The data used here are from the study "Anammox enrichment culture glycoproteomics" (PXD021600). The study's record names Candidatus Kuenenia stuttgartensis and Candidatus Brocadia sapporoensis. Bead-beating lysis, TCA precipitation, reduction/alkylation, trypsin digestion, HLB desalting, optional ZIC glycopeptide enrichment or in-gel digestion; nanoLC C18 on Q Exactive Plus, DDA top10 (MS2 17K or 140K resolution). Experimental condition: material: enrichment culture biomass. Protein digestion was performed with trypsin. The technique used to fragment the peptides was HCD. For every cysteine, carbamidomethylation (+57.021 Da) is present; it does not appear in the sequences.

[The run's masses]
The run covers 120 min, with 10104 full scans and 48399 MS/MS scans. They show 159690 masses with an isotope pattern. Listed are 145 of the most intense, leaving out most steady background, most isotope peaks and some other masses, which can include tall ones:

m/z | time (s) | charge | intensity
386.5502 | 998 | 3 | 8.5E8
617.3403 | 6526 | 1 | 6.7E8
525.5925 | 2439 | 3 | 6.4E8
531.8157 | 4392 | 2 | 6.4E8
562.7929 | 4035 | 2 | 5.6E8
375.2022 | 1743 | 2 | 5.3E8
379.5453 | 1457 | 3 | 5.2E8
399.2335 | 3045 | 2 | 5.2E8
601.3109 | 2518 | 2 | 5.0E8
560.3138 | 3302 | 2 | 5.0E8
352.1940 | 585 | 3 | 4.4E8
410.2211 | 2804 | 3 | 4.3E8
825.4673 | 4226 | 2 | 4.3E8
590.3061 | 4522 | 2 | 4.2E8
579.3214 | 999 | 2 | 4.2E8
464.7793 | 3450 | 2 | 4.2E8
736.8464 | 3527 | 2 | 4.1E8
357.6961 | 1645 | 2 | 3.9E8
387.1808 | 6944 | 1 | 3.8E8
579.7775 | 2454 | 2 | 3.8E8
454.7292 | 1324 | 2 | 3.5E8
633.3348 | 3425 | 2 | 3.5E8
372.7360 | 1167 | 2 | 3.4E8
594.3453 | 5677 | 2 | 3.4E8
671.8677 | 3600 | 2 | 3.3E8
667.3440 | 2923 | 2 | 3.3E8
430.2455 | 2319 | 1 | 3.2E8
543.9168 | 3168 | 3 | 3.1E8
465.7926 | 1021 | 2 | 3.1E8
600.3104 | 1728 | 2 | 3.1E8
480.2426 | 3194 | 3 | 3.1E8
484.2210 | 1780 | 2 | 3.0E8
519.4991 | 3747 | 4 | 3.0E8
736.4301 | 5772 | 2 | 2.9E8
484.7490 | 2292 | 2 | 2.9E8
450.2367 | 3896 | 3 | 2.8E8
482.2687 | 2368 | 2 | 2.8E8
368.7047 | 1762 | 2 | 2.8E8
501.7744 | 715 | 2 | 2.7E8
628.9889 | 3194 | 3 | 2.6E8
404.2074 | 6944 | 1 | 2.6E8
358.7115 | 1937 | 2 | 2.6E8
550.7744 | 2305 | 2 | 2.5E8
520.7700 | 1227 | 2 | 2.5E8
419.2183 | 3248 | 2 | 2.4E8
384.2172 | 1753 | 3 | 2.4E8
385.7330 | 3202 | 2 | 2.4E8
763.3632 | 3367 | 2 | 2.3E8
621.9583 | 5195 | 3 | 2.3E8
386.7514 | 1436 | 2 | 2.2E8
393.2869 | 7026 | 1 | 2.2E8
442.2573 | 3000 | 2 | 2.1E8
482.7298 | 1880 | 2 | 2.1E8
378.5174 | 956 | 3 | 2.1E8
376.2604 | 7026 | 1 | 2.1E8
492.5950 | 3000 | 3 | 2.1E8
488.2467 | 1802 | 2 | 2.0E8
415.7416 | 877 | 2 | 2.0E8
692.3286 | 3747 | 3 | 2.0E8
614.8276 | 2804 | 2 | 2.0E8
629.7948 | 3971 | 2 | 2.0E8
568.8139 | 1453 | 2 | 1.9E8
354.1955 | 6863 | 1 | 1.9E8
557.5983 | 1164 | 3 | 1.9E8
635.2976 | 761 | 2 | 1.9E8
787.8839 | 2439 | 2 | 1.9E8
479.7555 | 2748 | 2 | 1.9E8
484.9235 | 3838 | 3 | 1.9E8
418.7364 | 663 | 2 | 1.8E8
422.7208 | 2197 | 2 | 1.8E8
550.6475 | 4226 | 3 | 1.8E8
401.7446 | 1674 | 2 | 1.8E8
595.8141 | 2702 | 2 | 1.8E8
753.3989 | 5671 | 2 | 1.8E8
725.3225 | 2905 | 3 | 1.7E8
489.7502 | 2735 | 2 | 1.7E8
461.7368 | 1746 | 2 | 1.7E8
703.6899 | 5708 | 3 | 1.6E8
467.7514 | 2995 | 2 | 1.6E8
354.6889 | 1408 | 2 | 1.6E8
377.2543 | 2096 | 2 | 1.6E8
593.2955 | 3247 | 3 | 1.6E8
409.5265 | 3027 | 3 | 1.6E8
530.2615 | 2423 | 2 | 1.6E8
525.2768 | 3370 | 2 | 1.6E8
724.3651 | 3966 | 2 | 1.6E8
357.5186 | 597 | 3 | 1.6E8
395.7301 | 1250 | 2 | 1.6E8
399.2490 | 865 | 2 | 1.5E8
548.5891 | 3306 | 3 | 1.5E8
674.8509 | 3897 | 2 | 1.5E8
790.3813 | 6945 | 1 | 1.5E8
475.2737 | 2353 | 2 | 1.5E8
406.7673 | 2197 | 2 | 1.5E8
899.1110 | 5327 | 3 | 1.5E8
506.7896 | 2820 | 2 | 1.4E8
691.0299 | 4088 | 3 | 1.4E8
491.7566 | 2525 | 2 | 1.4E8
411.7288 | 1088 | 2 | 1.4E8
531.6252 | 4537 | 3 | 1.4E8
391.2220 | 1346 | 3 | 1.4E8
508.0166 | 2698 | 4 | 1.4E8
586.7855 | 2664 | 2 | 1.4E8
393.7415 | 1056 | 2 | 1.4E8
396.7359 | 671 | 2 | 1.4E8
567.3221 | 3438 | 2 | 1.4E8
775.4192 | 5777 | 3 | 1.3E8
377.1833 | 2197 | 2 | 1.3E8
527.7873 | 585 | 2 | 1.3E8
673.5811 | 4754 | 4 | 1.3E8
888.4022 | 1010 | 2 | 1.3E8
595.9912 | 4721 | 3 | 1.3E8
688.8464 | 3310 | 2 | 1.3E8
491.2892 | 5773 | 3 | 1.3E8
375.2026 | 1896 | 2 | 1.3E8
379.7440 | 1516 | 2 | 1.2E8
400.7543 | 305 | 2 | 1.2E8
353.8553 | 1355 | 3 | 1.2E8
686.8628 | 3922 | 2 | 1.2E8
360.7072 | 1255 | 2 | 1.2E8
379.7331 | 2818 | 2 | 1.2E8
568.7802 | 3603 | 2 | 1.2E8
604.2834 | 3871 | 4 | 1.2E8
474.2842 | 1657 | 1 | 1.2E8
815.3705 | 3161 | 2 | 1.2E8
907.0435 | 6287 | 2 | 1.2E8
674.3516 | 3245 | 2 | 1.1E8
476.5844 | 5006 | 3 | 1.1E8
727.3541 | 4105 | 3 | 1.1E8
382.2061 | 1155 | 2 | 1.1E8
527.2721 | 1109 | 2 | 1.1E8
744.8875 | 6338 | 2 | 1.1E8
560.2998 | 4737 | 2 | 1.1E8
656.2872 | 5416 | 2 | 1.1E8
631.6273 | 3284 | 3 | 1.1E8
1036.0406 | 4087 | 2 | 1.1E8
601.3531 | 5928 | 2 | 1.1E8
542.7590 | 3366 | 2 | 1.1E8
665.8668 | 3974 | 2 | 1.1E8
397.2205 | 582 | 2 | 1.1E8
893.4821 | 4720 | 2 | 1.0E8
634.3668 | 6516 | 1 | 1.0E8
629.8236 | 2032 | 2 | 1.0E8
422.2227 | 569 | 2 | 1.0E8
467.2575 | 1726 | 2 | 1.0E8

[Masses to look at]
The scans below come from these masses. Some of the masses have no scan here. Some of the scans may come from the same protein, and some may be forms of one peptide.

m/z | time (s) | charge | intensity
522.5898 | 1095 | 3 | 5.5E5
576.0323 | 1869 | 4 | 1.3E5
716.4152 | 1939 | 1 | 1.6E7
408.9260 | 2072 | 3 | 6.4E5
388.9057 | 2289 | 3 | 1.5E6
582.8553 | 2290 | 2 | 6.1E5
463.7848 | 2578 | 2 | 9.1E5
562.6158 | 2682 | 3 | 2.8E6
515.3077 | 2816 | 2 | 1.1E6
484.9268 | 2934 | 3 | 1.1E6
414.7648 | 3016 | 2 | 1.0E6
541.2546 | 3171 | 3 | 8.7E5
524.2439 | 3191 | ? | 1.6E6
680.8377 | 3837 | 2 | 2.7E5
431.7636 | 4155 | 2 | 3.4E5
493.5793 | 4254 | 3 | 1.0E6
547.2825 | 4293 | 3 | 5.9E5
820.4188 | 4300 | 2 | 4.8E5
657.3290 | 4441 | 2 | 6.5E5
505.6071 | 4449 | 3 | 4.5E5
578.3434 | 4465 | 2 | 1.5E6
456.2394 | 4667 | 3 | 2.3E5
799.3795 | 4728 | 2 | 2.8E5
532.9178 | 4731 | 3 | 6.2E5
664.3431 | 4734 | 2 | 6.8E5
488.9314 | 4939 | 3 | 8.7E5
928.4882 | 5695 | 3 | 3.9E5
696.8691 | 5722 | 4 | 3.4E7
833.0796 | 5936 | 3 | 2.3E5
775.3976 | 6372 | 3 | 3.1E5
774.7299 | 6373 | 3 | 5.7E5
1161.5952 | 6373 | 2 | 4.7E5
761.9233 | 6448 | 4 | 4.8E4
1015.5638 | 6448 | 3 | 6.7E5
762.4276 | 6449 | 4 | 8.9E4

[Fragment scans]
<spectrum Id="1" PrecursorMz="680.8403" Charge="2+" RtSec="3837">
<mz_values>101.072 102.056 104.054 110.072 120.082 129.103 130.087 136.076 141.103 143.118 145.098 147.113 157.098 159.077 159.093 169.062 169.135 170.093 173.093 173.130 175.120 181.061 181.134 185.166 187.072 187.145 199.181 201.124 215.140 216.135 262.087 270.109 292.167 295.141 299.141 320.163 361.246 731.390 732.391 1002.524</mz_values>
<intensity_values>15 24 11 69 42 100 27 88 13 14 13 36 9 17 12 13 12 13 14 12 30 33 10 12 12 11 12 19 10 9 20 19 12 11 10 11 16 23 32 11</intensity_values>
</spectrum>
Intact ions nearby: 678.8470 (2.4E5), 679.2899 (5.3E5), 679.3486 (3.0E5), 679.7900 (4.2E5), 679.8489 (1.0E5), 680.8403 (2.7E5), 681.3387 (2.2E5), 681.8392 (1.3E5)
Annotated peaks: a1 at 102.056 | y1-H2O at 129.103 | y1-NH3 at 130.087 | imm. Y at 136.076 | y1 at 147.113 | a2 at 159.077 | b2-H2O at 169.062 | b2 at 187.072 | b3-H2O at 270.109 | y3 at 361.246 | y8 at 1002.524
Call: EGTASYDYLTLK (prob. 0.90)
From: Cupin domain protein (KsCSTR_00720, Q1PV69, Kuenenia stuttgartiensis)

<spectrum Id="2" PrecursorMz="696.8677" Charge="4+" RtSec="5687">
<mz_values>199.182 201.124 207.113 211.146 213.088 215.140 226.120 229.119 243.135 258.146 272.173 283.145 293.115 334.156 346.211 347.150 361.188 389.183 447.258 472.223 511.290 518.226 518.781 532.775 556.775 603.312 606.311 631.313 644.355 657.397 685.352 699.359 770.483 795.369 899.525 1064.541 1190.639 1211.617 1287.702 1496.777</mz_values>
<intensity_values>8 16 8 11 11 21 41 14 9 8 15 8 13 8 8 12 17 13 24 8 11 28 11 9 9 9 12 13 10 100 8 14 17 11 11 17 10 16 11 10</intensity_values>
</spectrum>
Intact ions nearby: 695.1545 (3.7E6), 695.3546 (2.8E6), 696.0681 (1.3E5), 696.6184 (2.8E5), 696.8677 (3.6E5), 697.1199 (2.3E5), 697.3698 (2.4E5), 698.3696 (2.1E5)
Annotated peaks: internal-DI-CO at 201.124 | internal-IP at 211.146 | internal-IT at 215.140 | internal-PGA at 226.120 | internal-DI at 229.119 | internal-EI at 243.135 | y2-NH3 at 258.146 | internal-YE at 293.115 | internal-FW at 334.156 | y3 at 346.211 | b7-H2O++ at 389.183 | y4 at 447.258 | internal-PITAQ at 511.290 | internal-PGAYE at 518.226 | b10++ at 532.775 | b11++ at 606.311 | internal-PGAYEI at 631.313 | y12++ at 644.355 | y6 at 657.397 | b12++ at 699.359 | y7 at 770.483 | b7 at 795.369 | y8 at 899.525 | b10 at 1064.541 | y11 at 1190.639 | b11 at 1211.617 | y12 at 1287.702 | b13 at 1496.777
Call: HGVKEEDIGVFWVPGAYEIPITAQK as its M+1 isotope (prob. 0.90)
From: 6,7-dimethyl-8-ribityllumazine synthase (ribH, Q1PUX0, Kuenenia stuttgartiensis)

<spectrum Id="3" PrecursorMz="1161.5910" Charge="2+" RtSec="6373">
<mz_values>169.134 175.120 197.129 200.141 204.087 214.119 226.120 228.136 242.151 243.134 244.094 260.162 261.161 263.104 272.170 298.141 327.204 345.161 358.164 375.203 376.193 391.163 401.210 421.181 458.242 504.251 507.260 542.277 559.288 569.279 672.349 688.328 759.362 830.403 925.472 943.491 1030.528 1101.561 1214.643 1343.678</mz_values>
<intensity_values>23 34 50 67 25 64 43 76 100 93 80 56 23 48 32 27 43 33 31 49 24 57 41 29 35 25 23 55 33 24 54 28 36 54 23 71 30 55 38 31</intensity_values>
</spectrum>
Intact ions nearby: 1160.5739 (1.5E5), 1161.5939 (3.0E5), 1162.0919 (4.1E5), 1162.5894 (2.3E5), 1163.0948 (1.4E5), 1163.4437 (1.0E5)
Annotated peaks: internal-NL-CO at 200.141 | internal-VN at 214.119 | internal-NL at 228.136 | y2-H2O at 242.151 | y2-NH3 at 243.134 | internal-DQ at 244.094 | y2 at 260.162 | internal-LF at 261.161 | internal-FD at 263.104 | internal-VNL at 327.204 | internal-MVN at 345.161 | y3-NH3 at 358.164 | internal-NLF at 375.203 | internal-FDQ at 391.163 | b4 at 401.210 | b5 at 458.242 | y4-H2O at 504.251 | b12-H2O++ at 542.277 | b6 at 559.288 | b14++ at 672.349 | b7 at 688.328 | b8 at 759.362 | b9 at 830.403 | b10-H2O at 925.472 | b10 at 943.491 | b11 at 1030.528 | b12 at 1101.561 | b13 at 1214.643 | b14 at 1343.678
Call: TGNKGTEAALSAIEMVNLFDQI (prob. 0.99)
From: 6,7-dimethyl-8-ribityllumazine synthase (ribH, Q1PUX0, Kuenenia stuttgartiensis)

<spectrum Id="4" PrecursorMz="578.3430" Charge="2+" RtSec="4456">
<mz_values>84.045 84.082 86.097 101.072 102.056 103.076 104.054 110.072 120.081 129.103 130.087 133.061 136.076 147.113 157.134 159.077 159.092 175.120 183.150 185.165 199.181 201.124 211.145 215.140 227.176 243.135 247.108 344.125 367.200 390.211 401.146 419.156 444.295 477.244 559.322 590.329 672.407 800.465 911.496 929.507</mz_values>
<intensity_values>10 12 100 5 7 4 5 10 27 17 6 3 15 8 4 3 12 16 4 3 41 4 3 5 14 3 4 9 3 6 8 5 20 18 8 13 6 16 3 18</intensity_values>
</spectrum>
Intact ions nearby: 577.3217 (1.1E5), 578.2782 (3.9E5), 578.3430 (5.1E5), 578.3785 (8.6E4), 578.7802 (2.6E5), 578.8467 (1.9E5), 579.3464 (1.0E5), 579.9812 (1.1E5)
Annotated peaks: imm. E-H2O at 84.045 | imm. L/I at 86.097 | imm. E at 102.056 | y1 at 175.120 | a2 at 199.181 | internal-LE-CO at 215.140 | b2 at 227.176 | internal-LE at 243.135 | y4 at 444.295 | y5 at 559.322 | y6 at 672.407 | y8 at 800.465 | y9-H2O at 911.496 | y9 at 929.507
Call: LLEGAIDGLVR (prob. 0.99)
From: 6,7-dimethyl-8-ribityllumazine synthase (ribH, Q1PUX0, Kuenenia stuttgartiensis)

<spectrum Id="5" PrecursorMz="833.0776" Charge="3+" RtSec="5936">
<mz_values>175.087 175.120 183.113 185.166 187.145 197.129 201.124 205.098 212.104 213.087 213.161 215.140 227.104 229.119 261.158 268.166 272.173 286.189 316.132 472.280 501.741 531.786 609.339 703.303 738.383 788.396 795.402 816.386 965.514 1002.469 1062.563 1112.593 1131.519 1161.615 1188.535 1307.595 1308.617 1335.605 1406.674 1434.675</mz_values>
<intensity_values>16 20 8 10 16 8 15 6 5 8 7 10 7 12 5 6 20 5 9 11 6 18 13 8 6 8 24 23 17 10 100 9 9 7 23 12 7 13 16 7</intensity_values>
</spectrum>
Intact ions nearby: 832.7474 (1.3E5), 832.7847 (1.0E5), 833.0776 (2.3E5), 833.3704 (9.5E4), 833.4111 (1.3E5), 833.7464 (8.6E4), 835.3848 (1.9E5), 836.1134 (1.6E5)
Annotated peaks: y1 at 175.120 | internal-TI-CO at 187.145 | internal-VP at 197.129 | internal-GF at 205.098 | internal-TI at 215.140 | internal-PGI at 268.166 | internal-WE at 316.132 | b9++ at 501.741 | y10++ at 531.786 | y5 at 609.339 | b7 at 703.303 | y6 at 738.383 | a8 at 788.396 | y7 at 795.402 | b8 at 816.386 | y9 at 965.514 | b9 at 1002.469 | y10 at 1062.563 | b10 at 1131.519 | b11 at 1188.535 | b12 at 1335.605 | a13 at 1406.674 | b13 at 1434.675
Call: AREDSSGIWEGFVPGIGEGTIYR as its M+1 isotope (prob. 0.99)
From: 1,4-alpha-glucan branching enzyme GlgB (glgB, Q1Q1D9, Kuenenia stuttgartiensis)

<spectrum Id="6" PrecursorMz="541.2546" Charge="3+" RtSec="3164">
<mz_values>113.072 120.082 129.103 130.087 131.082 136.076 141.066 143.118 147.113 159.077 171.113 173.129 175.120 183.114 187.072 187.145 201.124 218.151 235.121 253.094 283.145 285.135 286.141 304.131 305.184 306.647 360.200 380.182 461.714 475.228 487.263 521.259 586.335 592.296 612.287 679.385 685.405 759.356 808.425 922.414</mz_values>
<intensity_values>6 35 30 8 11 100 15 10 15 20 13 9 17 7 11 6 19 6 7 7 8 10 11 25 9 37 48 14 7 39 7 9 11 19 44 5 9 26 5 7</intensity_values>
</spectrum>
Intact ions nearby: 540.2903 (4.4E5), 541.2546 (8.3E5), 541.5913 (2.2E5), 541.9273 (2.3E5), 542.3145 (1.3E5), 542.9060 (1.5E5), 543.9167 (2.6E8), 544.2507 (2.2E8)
Annotated peaks: imm. F at 120.082 | y1-H2O at 129.103 | y1-NH3 at 130.087 | y1 at 147.113 | a2 at 159.077 | b2 at 187.072 | y2-NH3 at 201.124 | y2 at 218.151 | y3 at 305.184 | y5 at 521.259 | y6 at 592.296
Call: GETPHFDFVASESAK (prob. 0.90)
From: 6,7-dimethyl-8-ribityllumazine synthase (ribH, Q1PUX0, Kuenenia stuttgartiensis)

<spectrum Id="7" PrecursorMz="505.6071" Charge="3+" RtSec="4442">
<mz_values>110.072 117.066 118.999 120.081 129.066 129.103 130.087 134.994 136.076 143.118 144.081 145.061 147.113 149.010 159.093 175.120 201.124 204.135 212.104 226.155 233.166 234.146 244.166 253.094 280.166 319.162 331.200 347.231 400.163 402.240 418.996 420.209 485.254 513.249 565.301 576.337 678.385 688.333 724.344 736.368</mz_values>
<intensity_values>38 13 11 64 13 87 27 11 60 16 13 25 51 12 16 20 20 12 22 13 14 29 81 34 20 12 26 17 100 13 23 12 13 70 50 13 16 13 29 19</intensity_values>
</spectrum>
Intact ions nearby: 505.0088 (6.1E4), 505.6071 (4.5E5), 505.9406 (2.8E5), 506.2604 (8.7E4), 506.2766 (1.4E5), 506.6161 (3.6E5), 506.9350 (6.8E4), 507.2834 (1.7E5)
Annotated peaks: imm. H at 110.072 | imm. F at 120.081 | y1-H2O at 129.103 | y1-NH3 at 130.087 | imm. Y at 136.076 | y1 at 147.113 | internal-PN at 212.104 | y2-H2O at 226.155 | y2 at 244.166 | b2 at 253.094 | y3 at 331.200 | b3 at 400.163 | y4 at 402.240 | a4 at 485.254 | b4 at 513.249 | y5 at 565.301 | y6 at 678.385 | b6 at 724.344
Call: DHFIPNILYASPK (prob. 0.99)
From: Cupin type-2 domain-containing protein (KsCSTR_40860, Q1Q7J4, Kuenenia stuttgartiensis)

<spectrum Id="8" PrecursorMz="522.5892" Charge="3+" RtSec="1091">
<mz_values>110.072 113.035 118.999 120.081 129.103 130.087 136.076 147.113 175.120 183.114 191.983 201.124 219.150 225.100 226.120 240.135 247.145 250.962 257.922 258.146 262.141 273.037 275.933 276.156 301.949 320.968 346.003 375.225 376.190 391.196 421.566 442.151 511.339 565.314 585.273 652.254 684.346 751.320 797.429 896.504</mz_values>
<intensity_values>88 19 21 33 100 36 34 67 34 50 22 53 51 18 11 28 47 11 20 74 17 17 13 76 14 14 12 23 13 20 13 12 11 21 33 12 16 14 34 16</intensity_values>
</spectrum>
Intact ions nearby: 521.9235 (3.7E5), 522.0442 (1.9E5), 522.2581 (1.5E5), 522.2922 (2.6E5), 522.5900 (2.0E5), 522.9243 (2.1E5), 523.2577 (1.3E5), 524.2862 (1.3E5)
Annotated peaks: imm. H at 110.072 | y1 at 175.120 | a2 at 201.124 | a3 at 258.146 | y3 at 391.196 | internal-GCSH at 442.151 | y5 at 585.273 | b6-H2O at 652.254 | y6 at 684.346 | b7-H2O at 751.320 | y7 at 797.429 | y8 at 896.504
Call: EVGCSHVLVGHSER (prob. 0.90)
From: Triosephosphate isomerase (tpiA, Q1Q4R7, Kuenenia stuttgartiensis)

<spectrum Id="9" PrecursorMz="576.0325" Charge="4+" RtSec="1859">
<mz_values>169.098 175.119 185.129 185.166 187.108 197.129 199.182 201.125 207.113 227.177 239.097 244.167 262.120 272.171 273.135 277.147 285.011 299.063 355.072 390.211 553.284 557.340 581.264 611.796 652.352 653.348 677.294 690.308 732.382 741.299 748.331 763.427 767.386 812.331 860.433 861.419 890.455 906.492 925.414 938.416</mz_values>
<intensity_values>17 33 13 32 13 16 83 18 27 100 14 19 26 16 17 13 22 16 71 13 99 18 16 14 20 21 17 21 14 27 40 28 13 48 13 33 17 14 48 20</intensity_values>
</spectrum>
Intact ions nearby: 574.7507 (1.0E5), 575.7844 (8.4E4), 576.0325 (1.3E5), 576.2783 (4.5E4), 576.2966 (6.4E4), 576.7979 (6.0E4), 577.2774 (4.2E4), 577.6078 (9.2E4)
Annotated peaks: y1 at 175.119 | a2 at 273.135 | y5++ at 277.147 | y5 at 553.284 | b14++ at 690.308 | y7 at 763.427
Call: HYNGSGHGNLGGVEASPLPSHGR as its M+1 isotope (prob. 0.45); other (prob. 0.55)
From: 1,4-alpha-glucan branching enzyme GlgB (glgB, Q1Q1D9, Kuenenia stuttgartiensis), if the peptide is right

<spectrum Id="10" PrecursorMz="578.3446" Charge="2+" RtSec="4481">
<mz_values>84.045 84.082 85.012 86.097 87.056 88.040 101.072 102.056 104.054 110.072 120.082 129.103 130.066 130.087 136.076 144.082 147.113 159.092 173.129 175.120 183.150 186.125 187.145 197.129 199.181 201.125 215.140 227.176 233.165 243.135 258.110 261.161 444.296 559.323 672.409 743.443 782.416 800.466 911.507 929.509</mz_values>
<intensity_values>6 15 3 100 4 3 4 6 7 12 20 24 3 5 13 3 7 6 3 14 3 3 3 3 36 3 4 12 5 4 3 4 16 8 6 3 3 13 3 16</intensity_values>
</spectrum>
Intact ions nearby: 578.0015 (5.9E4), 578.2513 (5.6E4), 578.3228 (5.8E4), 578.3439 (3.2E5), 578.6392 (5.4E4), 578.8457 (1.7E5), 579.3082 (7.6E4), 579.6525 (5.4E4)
Same precursor as scan 4 and at about the same time. The peaks in common include that scan's b2, y1, y4, y5, y6, y8 and y9.
Annotated peaks: imm. E-H2O at 84.045 | imm. L/I at 86.097 | imm. D at 88.040 | imm. E at 102.056 | y1 at 175.120 | a2 at 199.181 | internal-LE-CO at 215.140 | b2 at 227.176 | internal-LE at 243.135 | internal-EGA at 258.110 | y4 at 444.296 | y5 at 559.323 | y6 at 672.409 | y7 at 743.443 | y8 at 800.466 | y9-H2O at 911.507 | y9 at 929.509
Call: LLEGAIDGLVR (prob. 0.99)
From: 6,7-dimethyl-8-ribityllumazine synthase (ribH, Q1PUX0, Kuenenia stuttgartiensis)

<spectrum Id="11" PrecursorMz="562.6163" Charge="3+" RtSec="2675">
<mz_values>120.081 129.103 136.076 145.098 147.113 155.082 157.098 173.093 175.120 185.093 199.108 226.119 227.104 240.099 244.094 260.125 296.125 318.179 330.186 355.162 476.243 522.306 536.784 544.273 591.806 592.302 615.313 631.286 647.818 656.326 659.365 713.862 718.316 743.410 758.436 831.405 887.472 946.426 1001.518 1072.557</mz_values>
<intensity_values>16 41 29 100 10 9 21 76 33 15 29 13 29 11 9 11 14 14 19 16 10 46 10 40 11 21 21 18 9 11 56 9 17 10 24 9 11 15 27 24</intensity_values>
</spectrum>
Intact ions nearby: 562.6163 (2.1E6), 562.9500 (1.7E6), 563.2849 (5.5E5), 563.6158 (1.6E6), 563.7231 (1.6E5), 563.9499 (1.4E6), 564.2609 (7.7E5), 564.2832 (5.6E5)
Annotated peaks: imm. F at 120.081 | a2 at 145.098 | b2-H2O at 155.082 | internal-SP-CO at 157.098 | b2 at 173.093 | y1 at 175.120 | internal-SP at 185.093 | internal-PE-CO at 199.108 | internal-PE at 227.104 | internal-NE at 244.094 | b3 at 260.125 | y5++ at 330.186 | internal-PEQ at 355.162 | y12+++ at 476.243 | y4 at 522.306 | y9++ at 536.784 | y10-H2O++ at 591.806 | y10-NH3++ at 592.302 | y11-H2O++ at 656.326 | y5 at 659.365 | y12++ at 713.862 | y6 at 758.436 | y7 at 887.472 | y8 at 1001.518 | y9 at 1072.557
Call: TASPEQANEVHSFIR (prob. 0.99)
From: Triosephosphate isomerase (tpiA, Q1Q4R7, Kuenenia stuttgartiensis)

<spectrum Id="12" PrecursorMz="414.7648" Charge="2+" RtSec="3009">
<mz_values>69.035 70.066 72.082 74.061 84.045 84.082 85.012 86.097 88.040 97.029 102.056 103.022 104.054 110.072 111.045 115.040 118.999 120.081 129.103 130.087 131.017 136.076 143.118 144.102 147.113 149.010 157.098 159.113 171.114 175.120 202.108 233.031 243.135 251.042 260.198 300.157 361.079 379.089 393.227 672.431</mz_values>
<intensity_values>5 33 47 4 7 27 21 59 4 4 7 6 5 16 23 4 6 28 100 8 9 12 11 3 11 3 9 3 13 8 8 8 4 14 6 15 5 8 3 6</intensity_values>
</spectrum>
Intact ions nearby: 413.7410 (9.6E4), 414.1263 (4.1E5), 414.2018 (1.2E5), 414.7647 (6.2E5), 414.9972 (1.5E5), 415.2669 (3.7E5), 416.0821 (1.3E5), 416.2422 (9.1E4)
Annotated peaks: imm. V at 72.082 | imm. E-H2O at 84.045 | imm. K-NH3 at 84.082 | imm. L/I at 86.097 | imm. E at 102.056 | a2 at 129.103 | y1-NH3 at 130.087 | internal-GI-CO at 143.118 | y1 at 147.113 | b2 at 157.098 | internal-GI at 171.114 | internal-IE at 243.135 | y2 at 260.198 | internal-GIE at 300.157 | y6 at 672.431
Call: GVGIELIK (prob. 0.90)
From: Triosephosphate isomerase (tpiA, Q1Q4R7, Kuenenia stuttgartiensis)

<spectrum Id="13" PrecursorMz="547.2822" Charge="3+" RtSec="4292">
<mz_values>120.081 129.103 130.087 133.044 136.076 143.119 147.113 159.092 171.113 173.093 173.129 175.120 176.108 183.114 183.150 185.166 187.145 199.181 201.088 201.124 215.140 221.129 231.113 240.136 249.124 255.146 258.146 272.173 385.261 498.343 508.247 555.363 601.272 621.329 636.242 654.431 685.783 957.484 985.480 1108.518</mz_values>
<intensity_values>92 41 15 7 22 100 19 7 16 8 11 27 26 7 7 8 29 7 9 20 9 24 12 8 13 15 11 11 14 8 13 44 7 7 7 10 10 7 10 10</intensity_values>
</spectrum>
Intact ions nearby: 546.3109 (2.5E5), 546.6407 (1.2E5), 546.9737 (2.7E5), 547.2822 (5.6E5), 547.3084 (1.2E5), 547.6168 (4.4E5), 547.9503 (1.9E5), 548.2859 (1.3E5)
Annotated peaks: imm. F at 120.081 | y1-H2O at 129.103 | y1-NH3 at 130.087 | a2 at 143.119 | y1 at 147.113 | b2 at 171.113 | y2-H2O at 258.146 | y4 at 508.247 | y5 at 621.329 | y9 at 1108.518
Call: GIFTLDDEKITMEK (prob. 0.90)
From: Cupin type-2 domain-containing protein (KsCSTR_40860, Q1Q7J4, Kuenenia stuttgartiensis)
Likely co-fragmented peptide: DIRPITCEVGILPR [z=3] - y1 at 175.120 | y2 at 272.173 | y4 at 498.343 | y5 at 555.363 | y6 at 654.431 | b8 at 985.480

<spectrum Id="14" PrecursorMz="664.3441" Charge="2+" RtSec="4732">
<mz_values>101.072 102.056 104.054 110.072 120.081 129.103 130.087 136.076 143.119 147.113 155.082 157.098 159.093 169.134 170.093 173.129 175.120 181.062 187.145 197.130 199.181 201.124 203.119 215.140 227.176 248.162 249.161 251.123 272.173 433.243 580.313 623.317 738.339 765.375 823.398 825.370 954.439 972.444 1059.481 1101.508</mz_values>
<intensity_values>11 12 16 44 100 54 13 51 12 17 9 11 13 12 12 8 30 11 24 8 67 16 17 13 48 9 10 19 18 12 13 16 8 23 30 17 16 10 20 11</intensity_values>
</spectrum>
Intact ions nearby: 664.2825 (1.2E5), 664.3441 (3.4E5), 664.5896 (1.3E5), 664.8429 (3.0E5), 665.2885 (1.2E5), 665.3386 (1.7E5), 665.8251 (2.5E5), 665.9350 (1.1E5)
Annotated peaks: imm. Q at 101.072 | imm. E at 102.056 | imm. M at 104.054 | imm. F at 120.081 | y1-H2O at 129.103 | y1-NH3 at 130.087 | y1 at 147.113 | a2 at 199.181 | b2 at 227.176 | y2 at 248.162 | y4 at 433.243 | y5 at 580.313 | y8 at 823.398 | y9 at 954.439 | y10 at 1101.508
Call: LLFMGGEFGQTK (prob. 0.99)
From: 1,4-alpha-glucan branching enzyme GlgB (glgB, Q1Q1D9, Kuenenia stuttgartiensis)

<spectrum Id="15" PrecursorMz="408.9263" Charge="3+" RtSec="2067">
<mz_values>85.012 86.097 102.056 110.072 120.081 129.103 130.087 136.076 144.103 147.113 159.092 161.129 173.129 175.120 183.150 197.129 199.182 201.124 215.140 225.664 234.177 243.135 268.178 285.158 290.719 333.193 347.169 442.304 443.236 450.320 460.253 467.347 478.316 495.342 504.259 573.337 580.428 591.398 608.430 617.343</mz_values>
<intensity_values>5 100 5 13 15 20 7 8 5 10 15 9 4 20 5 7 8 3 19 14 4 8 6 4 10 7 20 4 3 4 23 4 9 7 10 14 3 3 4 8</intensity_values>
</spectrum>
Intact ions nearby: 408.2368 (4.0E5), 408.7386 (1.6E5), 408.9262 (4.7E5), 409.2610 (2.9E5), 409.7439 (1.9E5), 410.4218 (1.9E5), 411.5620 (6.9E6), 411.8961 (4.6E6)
Annotated peaks: imm. L/I at 86.097 | y1-H2O at 129.103 | y1-NH3 at 130.087 | y1 at 147.113 | imm. W at 159.092 | b2-NH3 at 268.178 | internal-LGN at 285.158 | y2 at 333.193 | a4 at 467.347 | b4-NH3 at 478.316 | b4 at 495.342 | y4 at 504.259 | a5 at 580.428 | b5-NH3 at 591.398 | b5 at 608.430 | y5 at 617.343
Call: KRPIILGNWK (prob. 0.99)
From: Triosephosphate isomerase (tpiA, Q1Q4R7, Kuenenia stuttgartiensis)

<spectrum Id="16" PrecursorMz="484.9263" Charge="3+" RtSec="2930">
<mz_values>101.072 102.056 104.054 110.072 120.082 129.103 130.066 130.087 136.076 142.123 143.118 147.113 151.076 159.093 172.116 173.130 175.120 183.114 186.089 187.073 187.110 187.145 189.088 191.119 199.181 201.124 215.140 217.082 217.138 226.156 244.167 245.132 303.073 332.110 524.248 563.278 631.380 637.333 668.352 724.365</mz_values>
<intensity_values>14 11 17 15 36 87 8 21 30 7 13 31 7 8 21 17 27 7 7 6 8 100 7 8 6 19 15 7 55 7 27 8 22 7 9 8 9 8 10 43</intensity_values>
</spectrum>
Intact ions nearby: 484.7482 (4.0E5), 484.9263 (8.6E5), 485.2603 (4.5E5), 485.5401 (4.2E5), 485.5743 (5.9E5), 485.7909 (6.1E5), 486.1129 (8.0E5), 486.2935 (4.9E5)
Annotated peaks: imm. E at 102.056 | y1-H2O at 129.103 | y1-NH3 at 130.087 | imm. Y at 136.076 | y1 at 147.113 | a2 at 187.145 | y2-NH3 at 201.124 | b2 at 215.140 | internal-SED at 332.110 | y10++ at 563.278 | y6 at 631.380
Call: TILSEDYGKDIAK (prob. 0.90)
From: Triosephosphate isomerase (tpiA, Q1Q4R7, Kuenenia stuttgartiensis)

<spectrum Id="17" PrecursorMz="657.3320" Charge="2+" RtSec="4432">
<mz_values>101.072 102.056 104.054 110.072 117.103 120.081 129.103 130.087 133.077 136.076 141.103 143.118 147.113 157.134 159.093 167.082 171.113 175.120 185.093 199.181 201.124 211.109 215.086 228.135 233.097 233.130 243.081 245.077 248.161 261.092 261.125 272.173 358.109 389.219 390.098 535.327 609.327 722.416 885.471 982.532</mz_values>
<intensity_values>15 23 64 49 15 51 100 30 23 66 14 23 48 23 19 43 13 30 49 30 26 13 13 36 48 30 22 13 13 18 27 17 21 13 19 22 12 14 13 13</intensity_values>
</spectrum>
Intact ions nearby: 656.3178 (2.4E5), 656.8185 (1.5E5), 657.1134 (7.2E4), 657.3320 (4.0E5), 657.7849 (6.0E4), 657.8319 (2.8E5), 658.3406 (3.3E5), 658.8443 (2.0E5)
Annotated peaks: a1 at 102.056 | imm. M at 104.054 | y1-H2O at 129.103 | y1-NH3 at 130.087 | imm. Y at 136.076 | y1 at 147.113 | a2 at 233.097 | b2-H2O at 243.081 | b2 at 261.092 | y5 at 609.327 | y6 at 722.416 | y7 at 885.471 | y8 at 982.532
Call: EMAPYLAEYVK (prob. 0.99)
From: 1,4-alpha-glucan branching enzyme GlgB (glgB, Q1Q1D9, Kuenenia stuttgartiensis)

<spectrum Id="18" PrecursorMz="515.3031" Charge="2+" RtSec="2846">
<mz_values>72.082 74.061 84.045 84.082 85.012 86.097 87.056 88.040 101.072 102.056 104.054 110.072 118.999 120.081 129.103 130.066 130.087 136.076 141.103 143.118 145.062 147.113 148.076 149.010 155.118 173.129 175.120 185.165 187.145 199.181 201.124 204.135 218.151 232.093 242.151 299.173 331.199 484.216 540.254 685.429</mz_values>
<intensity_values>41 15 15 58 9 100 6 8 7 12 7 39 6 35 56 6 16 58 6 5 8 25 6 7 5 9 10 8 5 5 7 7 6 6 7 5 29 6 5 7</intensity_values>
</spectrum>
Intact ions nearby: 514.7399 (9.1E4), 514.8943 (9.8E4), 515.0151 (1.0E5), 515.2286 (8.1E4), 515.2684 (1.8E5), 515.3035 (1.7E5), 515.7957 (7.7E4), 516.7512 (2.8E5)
Annotated peaks: imm. Q-NH3 at 84.045 | imm. K-NH3 at 84.082 | imm. L/I at 86.097 | imm. Q at 101.072 | y1-H2O at 129.103 | y1-NH3 at 130.087 | b2 at 145.062 | y1 at 147.113 | b3 at 232.093 | y3 at 331.199 | y6 at 685.429
Call: SGSILQIPSK (prob. 0.99)
From: Cupin domain protein (KsCSTR_00720, Q1PV69, Kuenenia stuttgartiensis)

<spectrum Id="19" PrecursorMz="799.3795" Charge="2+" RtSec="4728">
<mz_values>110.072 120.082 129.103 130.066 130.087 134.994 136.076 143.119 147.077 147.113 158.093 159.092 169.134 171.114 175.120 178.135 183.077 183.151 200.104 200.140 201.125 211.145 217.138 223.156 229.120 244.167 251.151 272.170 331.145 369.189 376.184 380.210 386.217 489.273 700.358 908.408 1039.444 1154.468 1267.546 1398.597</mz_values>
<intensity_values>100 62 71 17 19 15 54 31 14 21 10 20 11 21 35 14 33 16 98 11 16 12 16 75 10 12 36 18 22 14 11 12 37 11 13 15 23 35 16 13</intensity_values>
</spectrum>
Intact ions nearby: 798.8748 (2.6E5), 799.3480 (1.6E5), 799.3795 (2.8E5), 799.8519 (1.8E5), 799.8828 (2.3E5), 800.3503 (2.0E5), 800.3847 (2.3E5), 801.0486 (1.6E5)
Annotated peaks: imm. H at 110.072 | imm. F at 120.082 | y1-H2O at 129.103 | y1-NH3 at 130.087 | y1 at 147.113 | a2 at 223.156 | b2 at 251.151 | y3 at 376.184 | b3-H2O at 380.210 | y4 at 489.273
Call: HIFGEDDFFINDK as its M+1 isotope (prob. 0.75); other (prob. 0.25)
From: Triosephosphate isomerase (tpiA, Q1Q4R7, Kuenenia stuttgartiensis), if the peptide is right

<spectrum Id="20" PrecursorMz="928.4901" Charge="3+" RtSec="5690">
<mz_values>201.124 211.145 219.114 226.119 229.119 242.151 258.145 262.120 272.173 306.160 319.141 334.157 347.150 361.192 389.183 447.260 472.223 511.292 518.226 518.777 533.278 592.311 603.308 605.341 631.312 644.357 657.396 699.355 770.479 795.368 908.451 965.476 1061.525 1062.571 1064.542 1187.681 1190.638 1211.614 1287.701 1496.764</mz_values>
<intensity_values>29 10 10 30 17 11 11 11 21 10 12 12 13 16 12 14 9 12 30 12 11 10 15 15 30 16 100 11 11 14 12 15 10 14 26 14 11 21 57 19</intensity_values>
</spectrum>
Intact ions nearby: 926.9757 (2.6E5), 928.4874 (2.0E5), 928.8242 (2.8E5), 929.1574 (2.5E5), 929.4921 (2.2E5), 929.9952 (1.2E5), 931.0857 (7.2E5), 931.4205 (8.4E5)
Annotated peaks: internal-DI-CO at 201.124 | internal-IP at 211.145 | internal-PGA at 226.119 | internal-DI at 229.119 | y2-NH3 at 258.145 | internal-FW-CO at 306.160 | internal-FW at 334.157 | b7-H2O++ at 389.183 | y4 at 447.260 | internal-PITAQ at 511.292 | internal-PGAYE at 518.226 | internal-PGAYEI at 631.312 | y12++ at 644.357 | y6 at 657.396 | b12++ at 699.355 | y7 at 770.479 | b7 at 795.368 | b8 at 908.451 | b9 at 965.476 | b10 at 1064.542 | y11 at 1190.638 | b11 at 1211.614 | y12 at 1287.701 | b13 at 1496.764
Call: HGVKEEDIGVFWVPGAYEIPITAQK (prob. 0.99)
From: 6,7-dimethyl-8-ribityllumazine synthase (ribH, Q1PUX0, Kuenenia stuttgartiensis)

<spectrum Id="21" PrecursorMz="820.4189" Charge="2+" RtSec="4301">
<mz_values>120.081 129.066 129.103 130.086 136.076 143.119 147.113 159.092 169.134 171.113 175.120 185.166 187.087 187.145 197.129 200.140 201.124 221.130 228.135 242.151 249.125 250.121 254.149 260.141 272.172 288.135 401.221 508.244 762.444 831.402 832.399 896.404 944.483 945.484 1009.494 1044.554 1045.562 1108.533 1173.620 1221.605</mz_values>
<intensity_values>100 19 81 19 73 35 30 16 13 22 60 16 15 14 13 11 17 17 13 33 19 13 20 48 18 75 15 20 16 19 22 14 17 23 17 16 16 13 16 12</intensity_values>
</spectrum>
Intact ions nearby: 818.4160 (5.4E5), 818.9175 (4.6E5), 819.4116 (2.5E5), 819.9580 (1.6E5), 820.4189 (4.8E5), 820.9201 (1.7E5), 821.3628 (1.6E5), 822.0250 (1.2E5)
Same neutral mass as scan 13, in a different charge state and at about the same time. The peaks in common include scan 13's b2, y1 and y4.
Annotated peaks: imm. F at 120.081 | y1-H2O at 129.103 | y1-NH3 at 130.086 | a2 at 143.119 | y1 at 147.113 | b2 at 171.113 | b4-H2O at 401.221 | y4 at 508.244 | y10 at 1221.605
Call: GIFTLDDEKITMEK (prob. 0.90)
From: Cupin type-2 domain-containing protein (KsCSTR_40860, Q1Q7J4, Kuenenia stuttgartiensis)

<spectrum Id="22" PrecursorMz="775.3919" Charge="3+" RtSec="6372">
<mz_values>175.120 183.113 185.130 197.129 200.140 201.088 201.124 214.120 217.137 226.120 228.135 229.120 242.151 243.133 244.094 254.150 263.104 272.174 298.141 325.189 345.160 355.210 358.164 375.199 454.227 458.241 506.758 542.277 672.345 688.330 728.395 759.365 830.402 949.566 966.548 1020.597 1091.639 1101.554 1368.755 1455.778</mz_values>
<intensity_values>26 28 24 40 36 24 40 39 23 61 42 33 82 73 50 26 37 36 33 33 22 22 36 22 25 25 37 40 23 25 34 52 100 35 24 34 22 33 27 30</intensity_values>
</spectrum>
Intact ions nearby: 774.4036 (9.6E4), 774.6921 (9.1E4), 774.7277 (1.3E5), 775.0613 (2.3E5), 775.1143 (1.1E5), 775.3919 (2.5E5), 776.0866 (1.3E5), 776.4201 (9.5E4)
Annotated peaks: y2-H2O at 242.151 | y2-NH3 at 243.133 | y3-NH3 at 358.164 | b5 at 458.241 | b11-H2O++ at 506.758 | b12-H2O++ at 542.277 | b14++ at 672.345 | b7 at 688.330 | b8 at 759.365 | b9 at 830.402 | b12 at 1101.554
Call: TGNKGTEAALSAIEMVN[+0.9840]LFDQI as its M+1 isotope (prob. 0.85); other (prob. 0.15)
From: 6,7-dimethyl-8-ribityllumazine synthase (ribH, Q1PUX0, Kuenenia stuttgartiensis)

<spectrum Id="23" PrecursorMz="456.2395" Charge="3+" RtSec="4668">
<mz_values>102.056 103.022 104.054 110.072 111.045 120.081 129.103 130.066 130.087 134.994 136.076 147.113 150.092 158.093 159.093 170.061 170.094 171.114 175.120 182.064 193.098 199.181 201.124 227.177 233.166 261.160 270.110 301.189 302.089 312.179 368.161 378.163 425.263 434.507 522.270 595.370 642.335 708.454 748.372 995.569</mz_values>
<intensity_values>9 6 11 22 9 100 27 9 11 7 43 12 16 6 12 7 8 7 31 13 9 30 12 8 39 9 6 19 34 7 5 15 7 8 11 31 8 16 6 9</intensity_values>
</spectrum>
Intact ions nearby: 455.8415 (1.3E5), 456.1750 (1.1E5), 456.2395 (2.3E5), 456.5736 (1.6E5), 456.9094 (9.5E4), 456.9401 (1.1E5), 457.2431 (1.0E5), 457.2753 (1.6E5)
Annotated peaks: imm. M at 104.054 | imm. H at 110.072 | imm. F at 120.081 | y1-H2O at 129.103 | y1-NH3 at 130.087 | imm. Y at 136.076 | y1 at 147.113 | a2 at 199.181 | b2 at 227.177 | internal-LF-CO at 233.166 | internal-LF at 261.160 | y3 at 301.189 | internal-FGY at 368.161 | y6 at 642.335
Call: LLFGYMFGHPGK (prob. 0.65); other (prob. 0.35)
From: 1,4-alpha-glucan branching enzyme GlgB (glgB, Q1Q1D9, Kuenenia stuttgartiensis), if the peptide is right

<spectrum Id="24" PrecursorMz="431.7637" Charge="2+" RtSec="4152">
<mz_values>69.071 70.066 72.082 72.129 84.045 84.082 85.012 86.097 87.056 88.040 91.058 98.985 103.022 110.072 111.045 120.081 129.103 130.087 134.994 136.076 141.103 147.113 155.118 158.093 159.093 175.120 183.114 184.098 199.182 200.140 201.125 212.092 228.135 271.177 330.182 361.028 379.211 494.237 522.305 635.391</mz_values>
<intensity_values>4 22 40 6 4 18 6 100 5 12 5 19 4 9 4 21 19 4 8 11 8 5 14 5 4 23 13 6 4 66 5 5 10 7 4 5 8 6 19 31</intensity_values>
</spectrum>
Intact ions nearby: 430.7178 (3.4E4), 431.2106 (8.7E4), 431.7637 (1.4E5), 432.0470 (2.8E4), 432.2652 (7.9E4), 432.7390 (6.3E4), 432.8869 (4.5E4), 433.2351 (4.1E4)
Annotated peaks: imm. L/I at 86.097 | a1 at 87.056 | imm. F at 120.081 | y1-NH3 at 158.093 | y1 at 175.120 | internal-IS-H2O at 183.114 | a2 at 200.140 | internal-IS at 201.125 | b2 at 228.135 | y2-NH3 at 271.177 | y4 at 522.305 | y5 at 635.391
Call: NIISFLR (prob. 0.85); other (prob. 0.15)
From: 1,4-alpha-glucan branching enzyme GlgB (glgB, Q1Q1D9, Kuenenia stuttgartiensis)

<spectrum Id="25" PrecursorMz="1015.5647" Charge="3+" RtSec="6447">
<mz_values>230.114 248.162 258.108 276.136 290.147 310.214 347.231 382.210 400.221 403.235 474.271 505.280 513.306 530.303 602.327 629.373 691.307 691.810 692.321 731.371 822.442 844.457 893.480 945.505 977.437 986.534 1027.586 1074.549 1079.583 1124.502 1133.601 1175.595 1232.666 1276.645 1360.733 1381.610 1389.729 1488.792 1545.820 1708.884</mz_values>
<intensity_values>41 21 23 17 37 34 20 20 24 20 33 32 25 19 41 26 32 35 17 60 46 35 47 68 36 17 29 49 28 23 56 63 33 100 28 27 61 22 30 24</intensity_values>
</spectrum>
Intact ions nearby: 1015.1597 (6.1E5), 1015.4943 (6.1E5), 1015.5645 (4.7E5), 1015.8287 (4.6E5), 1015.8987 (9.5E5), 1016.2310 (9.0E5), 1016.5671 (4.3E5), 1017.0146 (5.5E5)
Annotated peaks: internal-TQ at 230.114 | internal-EQ at 258.108 | y2 at 290.147 | internal-IPV at 310.214 | b4-H2O at 382.210 | b4 at 400.221 | y3 at 403.235 | y4 at 474.271 | b5 at 513.306 | internal-PVIYG at 530.303 | y5 at 602.327 | internal-PVIYGV at 629.373 | y6 at 731.371 | y7 at 844.457 | y8 at 945.505 | b11 at 1027.586 | y9 at 1074.549 | y10 at 1175.595 | y11 at 1276.645 | y12 at 1389.729 | y13 at 1488.792 | y14 at 1545.820 | y15 at 1708.884
Call: GITQIGLSSGIPVIYGVITTETLEQAIDR (prob. 0.99)
From: 6,7-dimethyl-8-ribityllumazine synthase (ribH, Q1PUX0, Kuenenia stuttgartiensis)

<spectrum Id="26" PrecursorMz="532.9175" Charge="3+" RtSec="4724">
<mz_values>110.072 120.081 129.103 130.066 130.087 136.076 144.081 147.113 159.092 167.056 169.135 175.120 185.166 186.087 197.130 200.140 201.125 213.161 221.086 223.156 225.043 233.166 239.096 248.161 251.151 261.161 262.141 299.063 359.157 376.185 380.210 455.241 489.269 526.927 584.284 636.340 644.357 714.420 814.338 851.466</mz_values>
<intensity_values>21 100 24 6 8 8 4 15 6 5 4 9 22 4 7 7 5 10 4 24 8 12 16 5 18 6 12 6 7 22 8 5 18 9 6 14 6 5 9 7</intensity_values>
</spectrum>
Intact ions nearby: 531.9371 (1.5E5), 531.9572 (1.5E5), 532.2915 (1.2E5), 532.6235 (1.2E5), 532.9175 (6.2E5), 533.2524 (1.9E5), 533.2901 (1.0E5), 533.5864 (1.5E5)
Annotated peaks: imm. H at 110.072 | imm. F at 120.081 | y1-H2O at 129.103 | y1-NH3 at 130.087 | y1 at 147.113 | a2 at 223.156 | internal-IF-CO at 233.166 | b2 at 251.151 | internal-IF at 261.161 | y2 at 262.141 | y3-NH3 at 359.157 | y3 at 376.185 | b3-H2O at 380.210 | b4 at 455.241 | y4 at 489.269 | b5 at 584.284 | y5 at 636.340 | b7 at 814.338
Call: HIFGEDDFFINDK (prob. 0.99)
From: Triosephosphate isomerase (tpiA, Q1Q4R7, Kuenenia stuttgartiensis)

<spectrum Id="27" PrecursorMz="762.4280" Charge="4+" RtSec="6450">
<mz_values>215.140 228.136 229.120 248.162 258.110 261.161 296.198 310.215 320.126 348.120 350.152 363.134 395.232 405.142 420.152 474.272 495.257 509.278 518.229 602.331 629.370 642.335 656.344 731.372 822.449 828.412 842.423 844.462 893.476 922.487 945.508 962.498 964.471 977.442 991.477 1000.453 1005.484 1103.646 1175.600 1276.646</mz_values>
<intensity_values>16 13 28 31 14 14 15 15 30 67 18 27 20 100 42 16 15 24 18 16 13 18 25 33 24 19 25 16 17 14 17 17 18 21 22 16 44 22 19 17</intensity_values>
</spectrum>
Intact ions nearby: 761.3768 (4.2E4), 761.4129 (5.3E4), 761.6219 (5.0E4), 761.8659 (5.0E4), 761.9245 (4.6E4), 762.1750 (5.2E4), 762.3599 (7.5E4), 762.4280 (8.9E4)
Annotated peaks: y4 at 474.272 | y5 at 602.331 | y6 at 731.372 | y7 at 844.462 | y8 at 945.508 | y10 at 1175.600 | y11 at 1276.646
Call: GITQIGLSSGIPVIYGVITTETLEQAIDR as its M+2 isotope (prob. 0.90)
From: 6,7-dimethyl-8-ribityllumazine synthase (ribH, Q1PUX0, Kuenenia stuttgartiensis)

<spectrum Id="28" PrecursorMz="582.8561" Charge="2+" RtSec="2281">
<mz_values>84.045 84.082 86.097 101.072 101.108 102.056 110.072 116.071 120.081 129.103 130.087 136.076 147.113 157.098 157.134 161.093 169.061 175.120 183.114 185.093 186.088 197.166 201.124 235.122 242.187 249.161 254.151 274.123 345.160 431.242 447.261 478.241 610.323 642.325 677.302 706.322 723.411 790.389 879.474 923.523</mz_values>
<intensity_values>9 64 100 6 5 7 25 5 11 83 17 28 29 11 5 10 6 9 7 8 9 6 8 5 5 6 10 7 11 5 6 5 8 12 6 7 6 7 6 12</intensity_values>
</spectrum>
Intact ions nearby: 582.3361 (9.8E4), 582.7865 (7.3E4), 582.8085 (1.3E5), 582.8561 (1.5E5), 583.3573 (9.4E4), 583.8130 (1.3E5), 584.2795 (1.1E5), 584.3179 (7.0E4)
Annotated peaks: imm. K-NH3 at 84.082 | imm. L/I at 86.097 | a1 at 101.108 | y1-H2O at 129.103 | y1-NH3 at 130.087 | imm. Y at 136.076 | y1 at 147.113 | b2 at 242.187 | y5 at 447.261 | y6 at 610.323 | y7 at 723.411 | y9 at 923.523
Call: KLSIIYGGSVK (prob. 0.99)
From: Triosephosphate isomerase (tpiA, Q1Q4R7, Kuenenia stuttgartiensis)

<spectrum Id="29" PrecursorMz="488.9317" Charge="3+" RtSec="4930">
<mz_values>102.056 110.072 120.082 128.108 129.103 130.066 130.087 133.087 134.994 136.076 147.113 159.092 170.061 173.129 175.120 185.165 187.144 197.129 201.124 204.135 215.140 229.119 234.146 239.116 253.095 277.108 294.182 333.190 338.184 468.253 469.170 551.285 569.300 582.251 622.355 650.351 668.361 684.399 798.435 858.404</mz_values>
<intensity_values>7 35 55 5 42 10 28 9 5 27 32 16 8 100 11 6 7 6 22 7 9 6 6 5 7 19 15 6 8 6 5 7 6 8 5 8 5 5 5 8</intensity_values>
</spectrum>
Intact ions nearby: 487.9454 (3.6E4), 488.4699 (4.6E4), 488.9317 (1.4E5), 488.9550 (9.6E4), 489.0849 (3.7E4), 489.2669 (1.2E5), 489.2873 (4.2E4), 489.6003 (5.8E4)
Annotated peaks: imm. H at 110.072 | imm. F at 120.082 | y1-H2O at 129.103 | y1-NH3 at 130.087 | imm. Y at 136.076 | y1 at 147.113 | a2 at 173.129 | internal-LT-CO at 187.144 | internal-LT-H2O at 197.129 | b2 at 201.124 | y3++ at 204.135 | internal-LT at 215.140 | internal-DI at 229.119 | internal-DH at 253.095 | y2 at 294.182 | y7++ at 468.253 | internal-TDHD at 469.170 | y6 at 798.435
Call: SLLTDHDIYLFK (prob. 0.99)
From: 1,4-alpha-glucan branching enzyme GlgB (glgB, Q1Q1D9, Kuenenia stuttgartiensis)

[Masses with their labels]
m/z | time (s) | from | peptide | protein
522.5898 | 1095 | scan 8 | EVGCSHVLVGHSER | tpiA
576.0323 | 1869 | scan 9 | HYNGSGHGNLGGVEASPLPSHGR as its M+1 isotope (only a guess) | glgB, if the peptide is right
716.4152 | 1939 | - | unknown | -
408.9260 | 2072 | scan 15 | KRPIILGNWK | tpiA
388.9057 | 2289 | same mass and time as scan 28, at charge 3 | KLSIIYGGSVK | tpiA
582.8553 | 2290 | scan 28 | KLSIIYGGSVK | tpiA
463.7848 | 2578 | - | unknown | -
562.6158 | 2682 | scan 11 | TASPEQANEVHSFIR | tpiA
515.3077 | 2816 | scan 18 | SGSILQIPSK | Cupin domain protein (Q1PV69)
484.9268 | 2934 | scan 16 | TILSEDYGKDIAK | tpiA
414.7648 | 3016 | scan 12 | GVGIELIK | tpiA
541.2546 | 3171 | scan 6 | GETPHFDFVASESAK | ribH
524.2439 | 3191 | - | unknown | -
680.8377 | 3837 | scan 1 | EGTASYDYLTLK | Cupin domain protein (Q1PV69)
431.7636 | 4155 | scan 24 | NIISFLR | glgB
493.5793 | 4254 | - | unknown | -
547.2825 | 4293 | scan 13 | GIFTLDDEKITMEK | Cupin type-2 domain-containing protein (Q1Q7J4)
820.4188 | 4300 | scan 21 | GIFTLDDEKITMEK | Cupin type-2 domain-containing protein (Q1Q7J4)
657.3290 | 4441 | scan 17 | EMAPYLAEYVK | glgB
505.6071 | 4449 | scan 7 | DHFIPNILYASPK | Cupin type-2 domain-containing protein (Q1Q7J4)
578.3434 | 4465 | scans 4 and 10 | LLEGAIDGLVR | ribH
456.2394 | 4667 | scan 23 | LLFGYMFGHPGK (uncertain) | glgB, if the peptide is right
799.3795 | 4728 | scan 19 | HIFGEDDFFINDK as its M+1 isotope (uncertain) | tpiA, if the peptide is right
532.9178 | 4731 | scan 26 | HIFGEDDFFINDK | tpiA
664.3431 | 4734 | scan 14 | LLFMGGEFGQTK | glgB
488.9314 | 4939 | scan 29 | SLLTDHDIYLFK | glgB
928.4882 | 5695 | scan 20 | HGVKEEDIGVFWVPGAYEIPITAQK | ribH
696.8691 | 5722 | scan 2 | HGVKEEDIGVFWVPGAYEIPITAQK as its M+1 isotope | ribH
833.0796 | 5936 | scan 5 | AREDSSGIWEGFVPGIGEGTIYR as its M+1 isotope | glgB
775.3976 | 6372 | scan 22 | TGNKGTEAALSAIEMVN[+0.9840]LFDQI as its M+1 isotope | ribH
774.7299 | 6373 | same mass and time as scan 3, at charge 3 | TGNKGTEAALSAIEMVNLFDQI | ribH
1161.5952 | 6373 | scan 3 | TGNKGTEAALSAIEMVNLFDQI | ribH
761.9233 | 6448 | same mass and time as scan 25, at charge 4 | GITQIGLSSGIPVIYGVITTETLEQAIDR | ribH
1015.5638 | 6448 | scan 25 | GITQIGLSSGIPVIYGVITTETLEQAIDR | ribH
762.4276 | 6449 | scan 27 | GITQIGLSSGIPVIYGVITTETLEQAIDR as its M+2 isotope | ribH

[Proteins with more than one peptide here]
- Scans 1 and 18: 2 peptides of Cupin domain protein (KsCSTR_00720, Q1PV69, Kuenenia stuttgartiensis). These scans cover residues 145-154 and 258-269 of its 576 residues.
- Scans 2, 3, 4, 6, 10, 20, 22, 25 and 27: 5 peptides of 6,7-dimethyl-8-ribityllumazine synthase (ribH, Q1PUX0, Kuenenia stuttgartiensis). These scans cover residues 31-66, 85-128 and 133-154 of its 154 residues.
- Scans 5, 14, 17, 24 and 29: 5 peptides of 1,4-alpha-glucan branching enzyme GlgB (glgB, Q1Q1D9, Kuenenia stuttgartiensis). These scans cover residues 17-28, 82-104, 187-197, 485-496 and 555-561 of its 649 residues. Scans 9 and 23 may belong here too.
- Scans 7, 13 and 21: 2 peptides of Cupin type-2 domain-containing protein (KsCSTR_40860, Q1Q7J4, Kuenenia stuttgartiensis). These scans cover residues 15-27 and 59-72 of its 101 residues.
- Scans 8, 11, 12, 15, 16, 26 and 28: 7 peptides of Triosephosphate isomerase (tpiA, Q1Q4R7, Kuenenia stuttgartiensis). These scans cover residues 8-17, 91-104, 106-118, 159-166 and 183-221 of its 261 residues. Scan 19 may belong here too.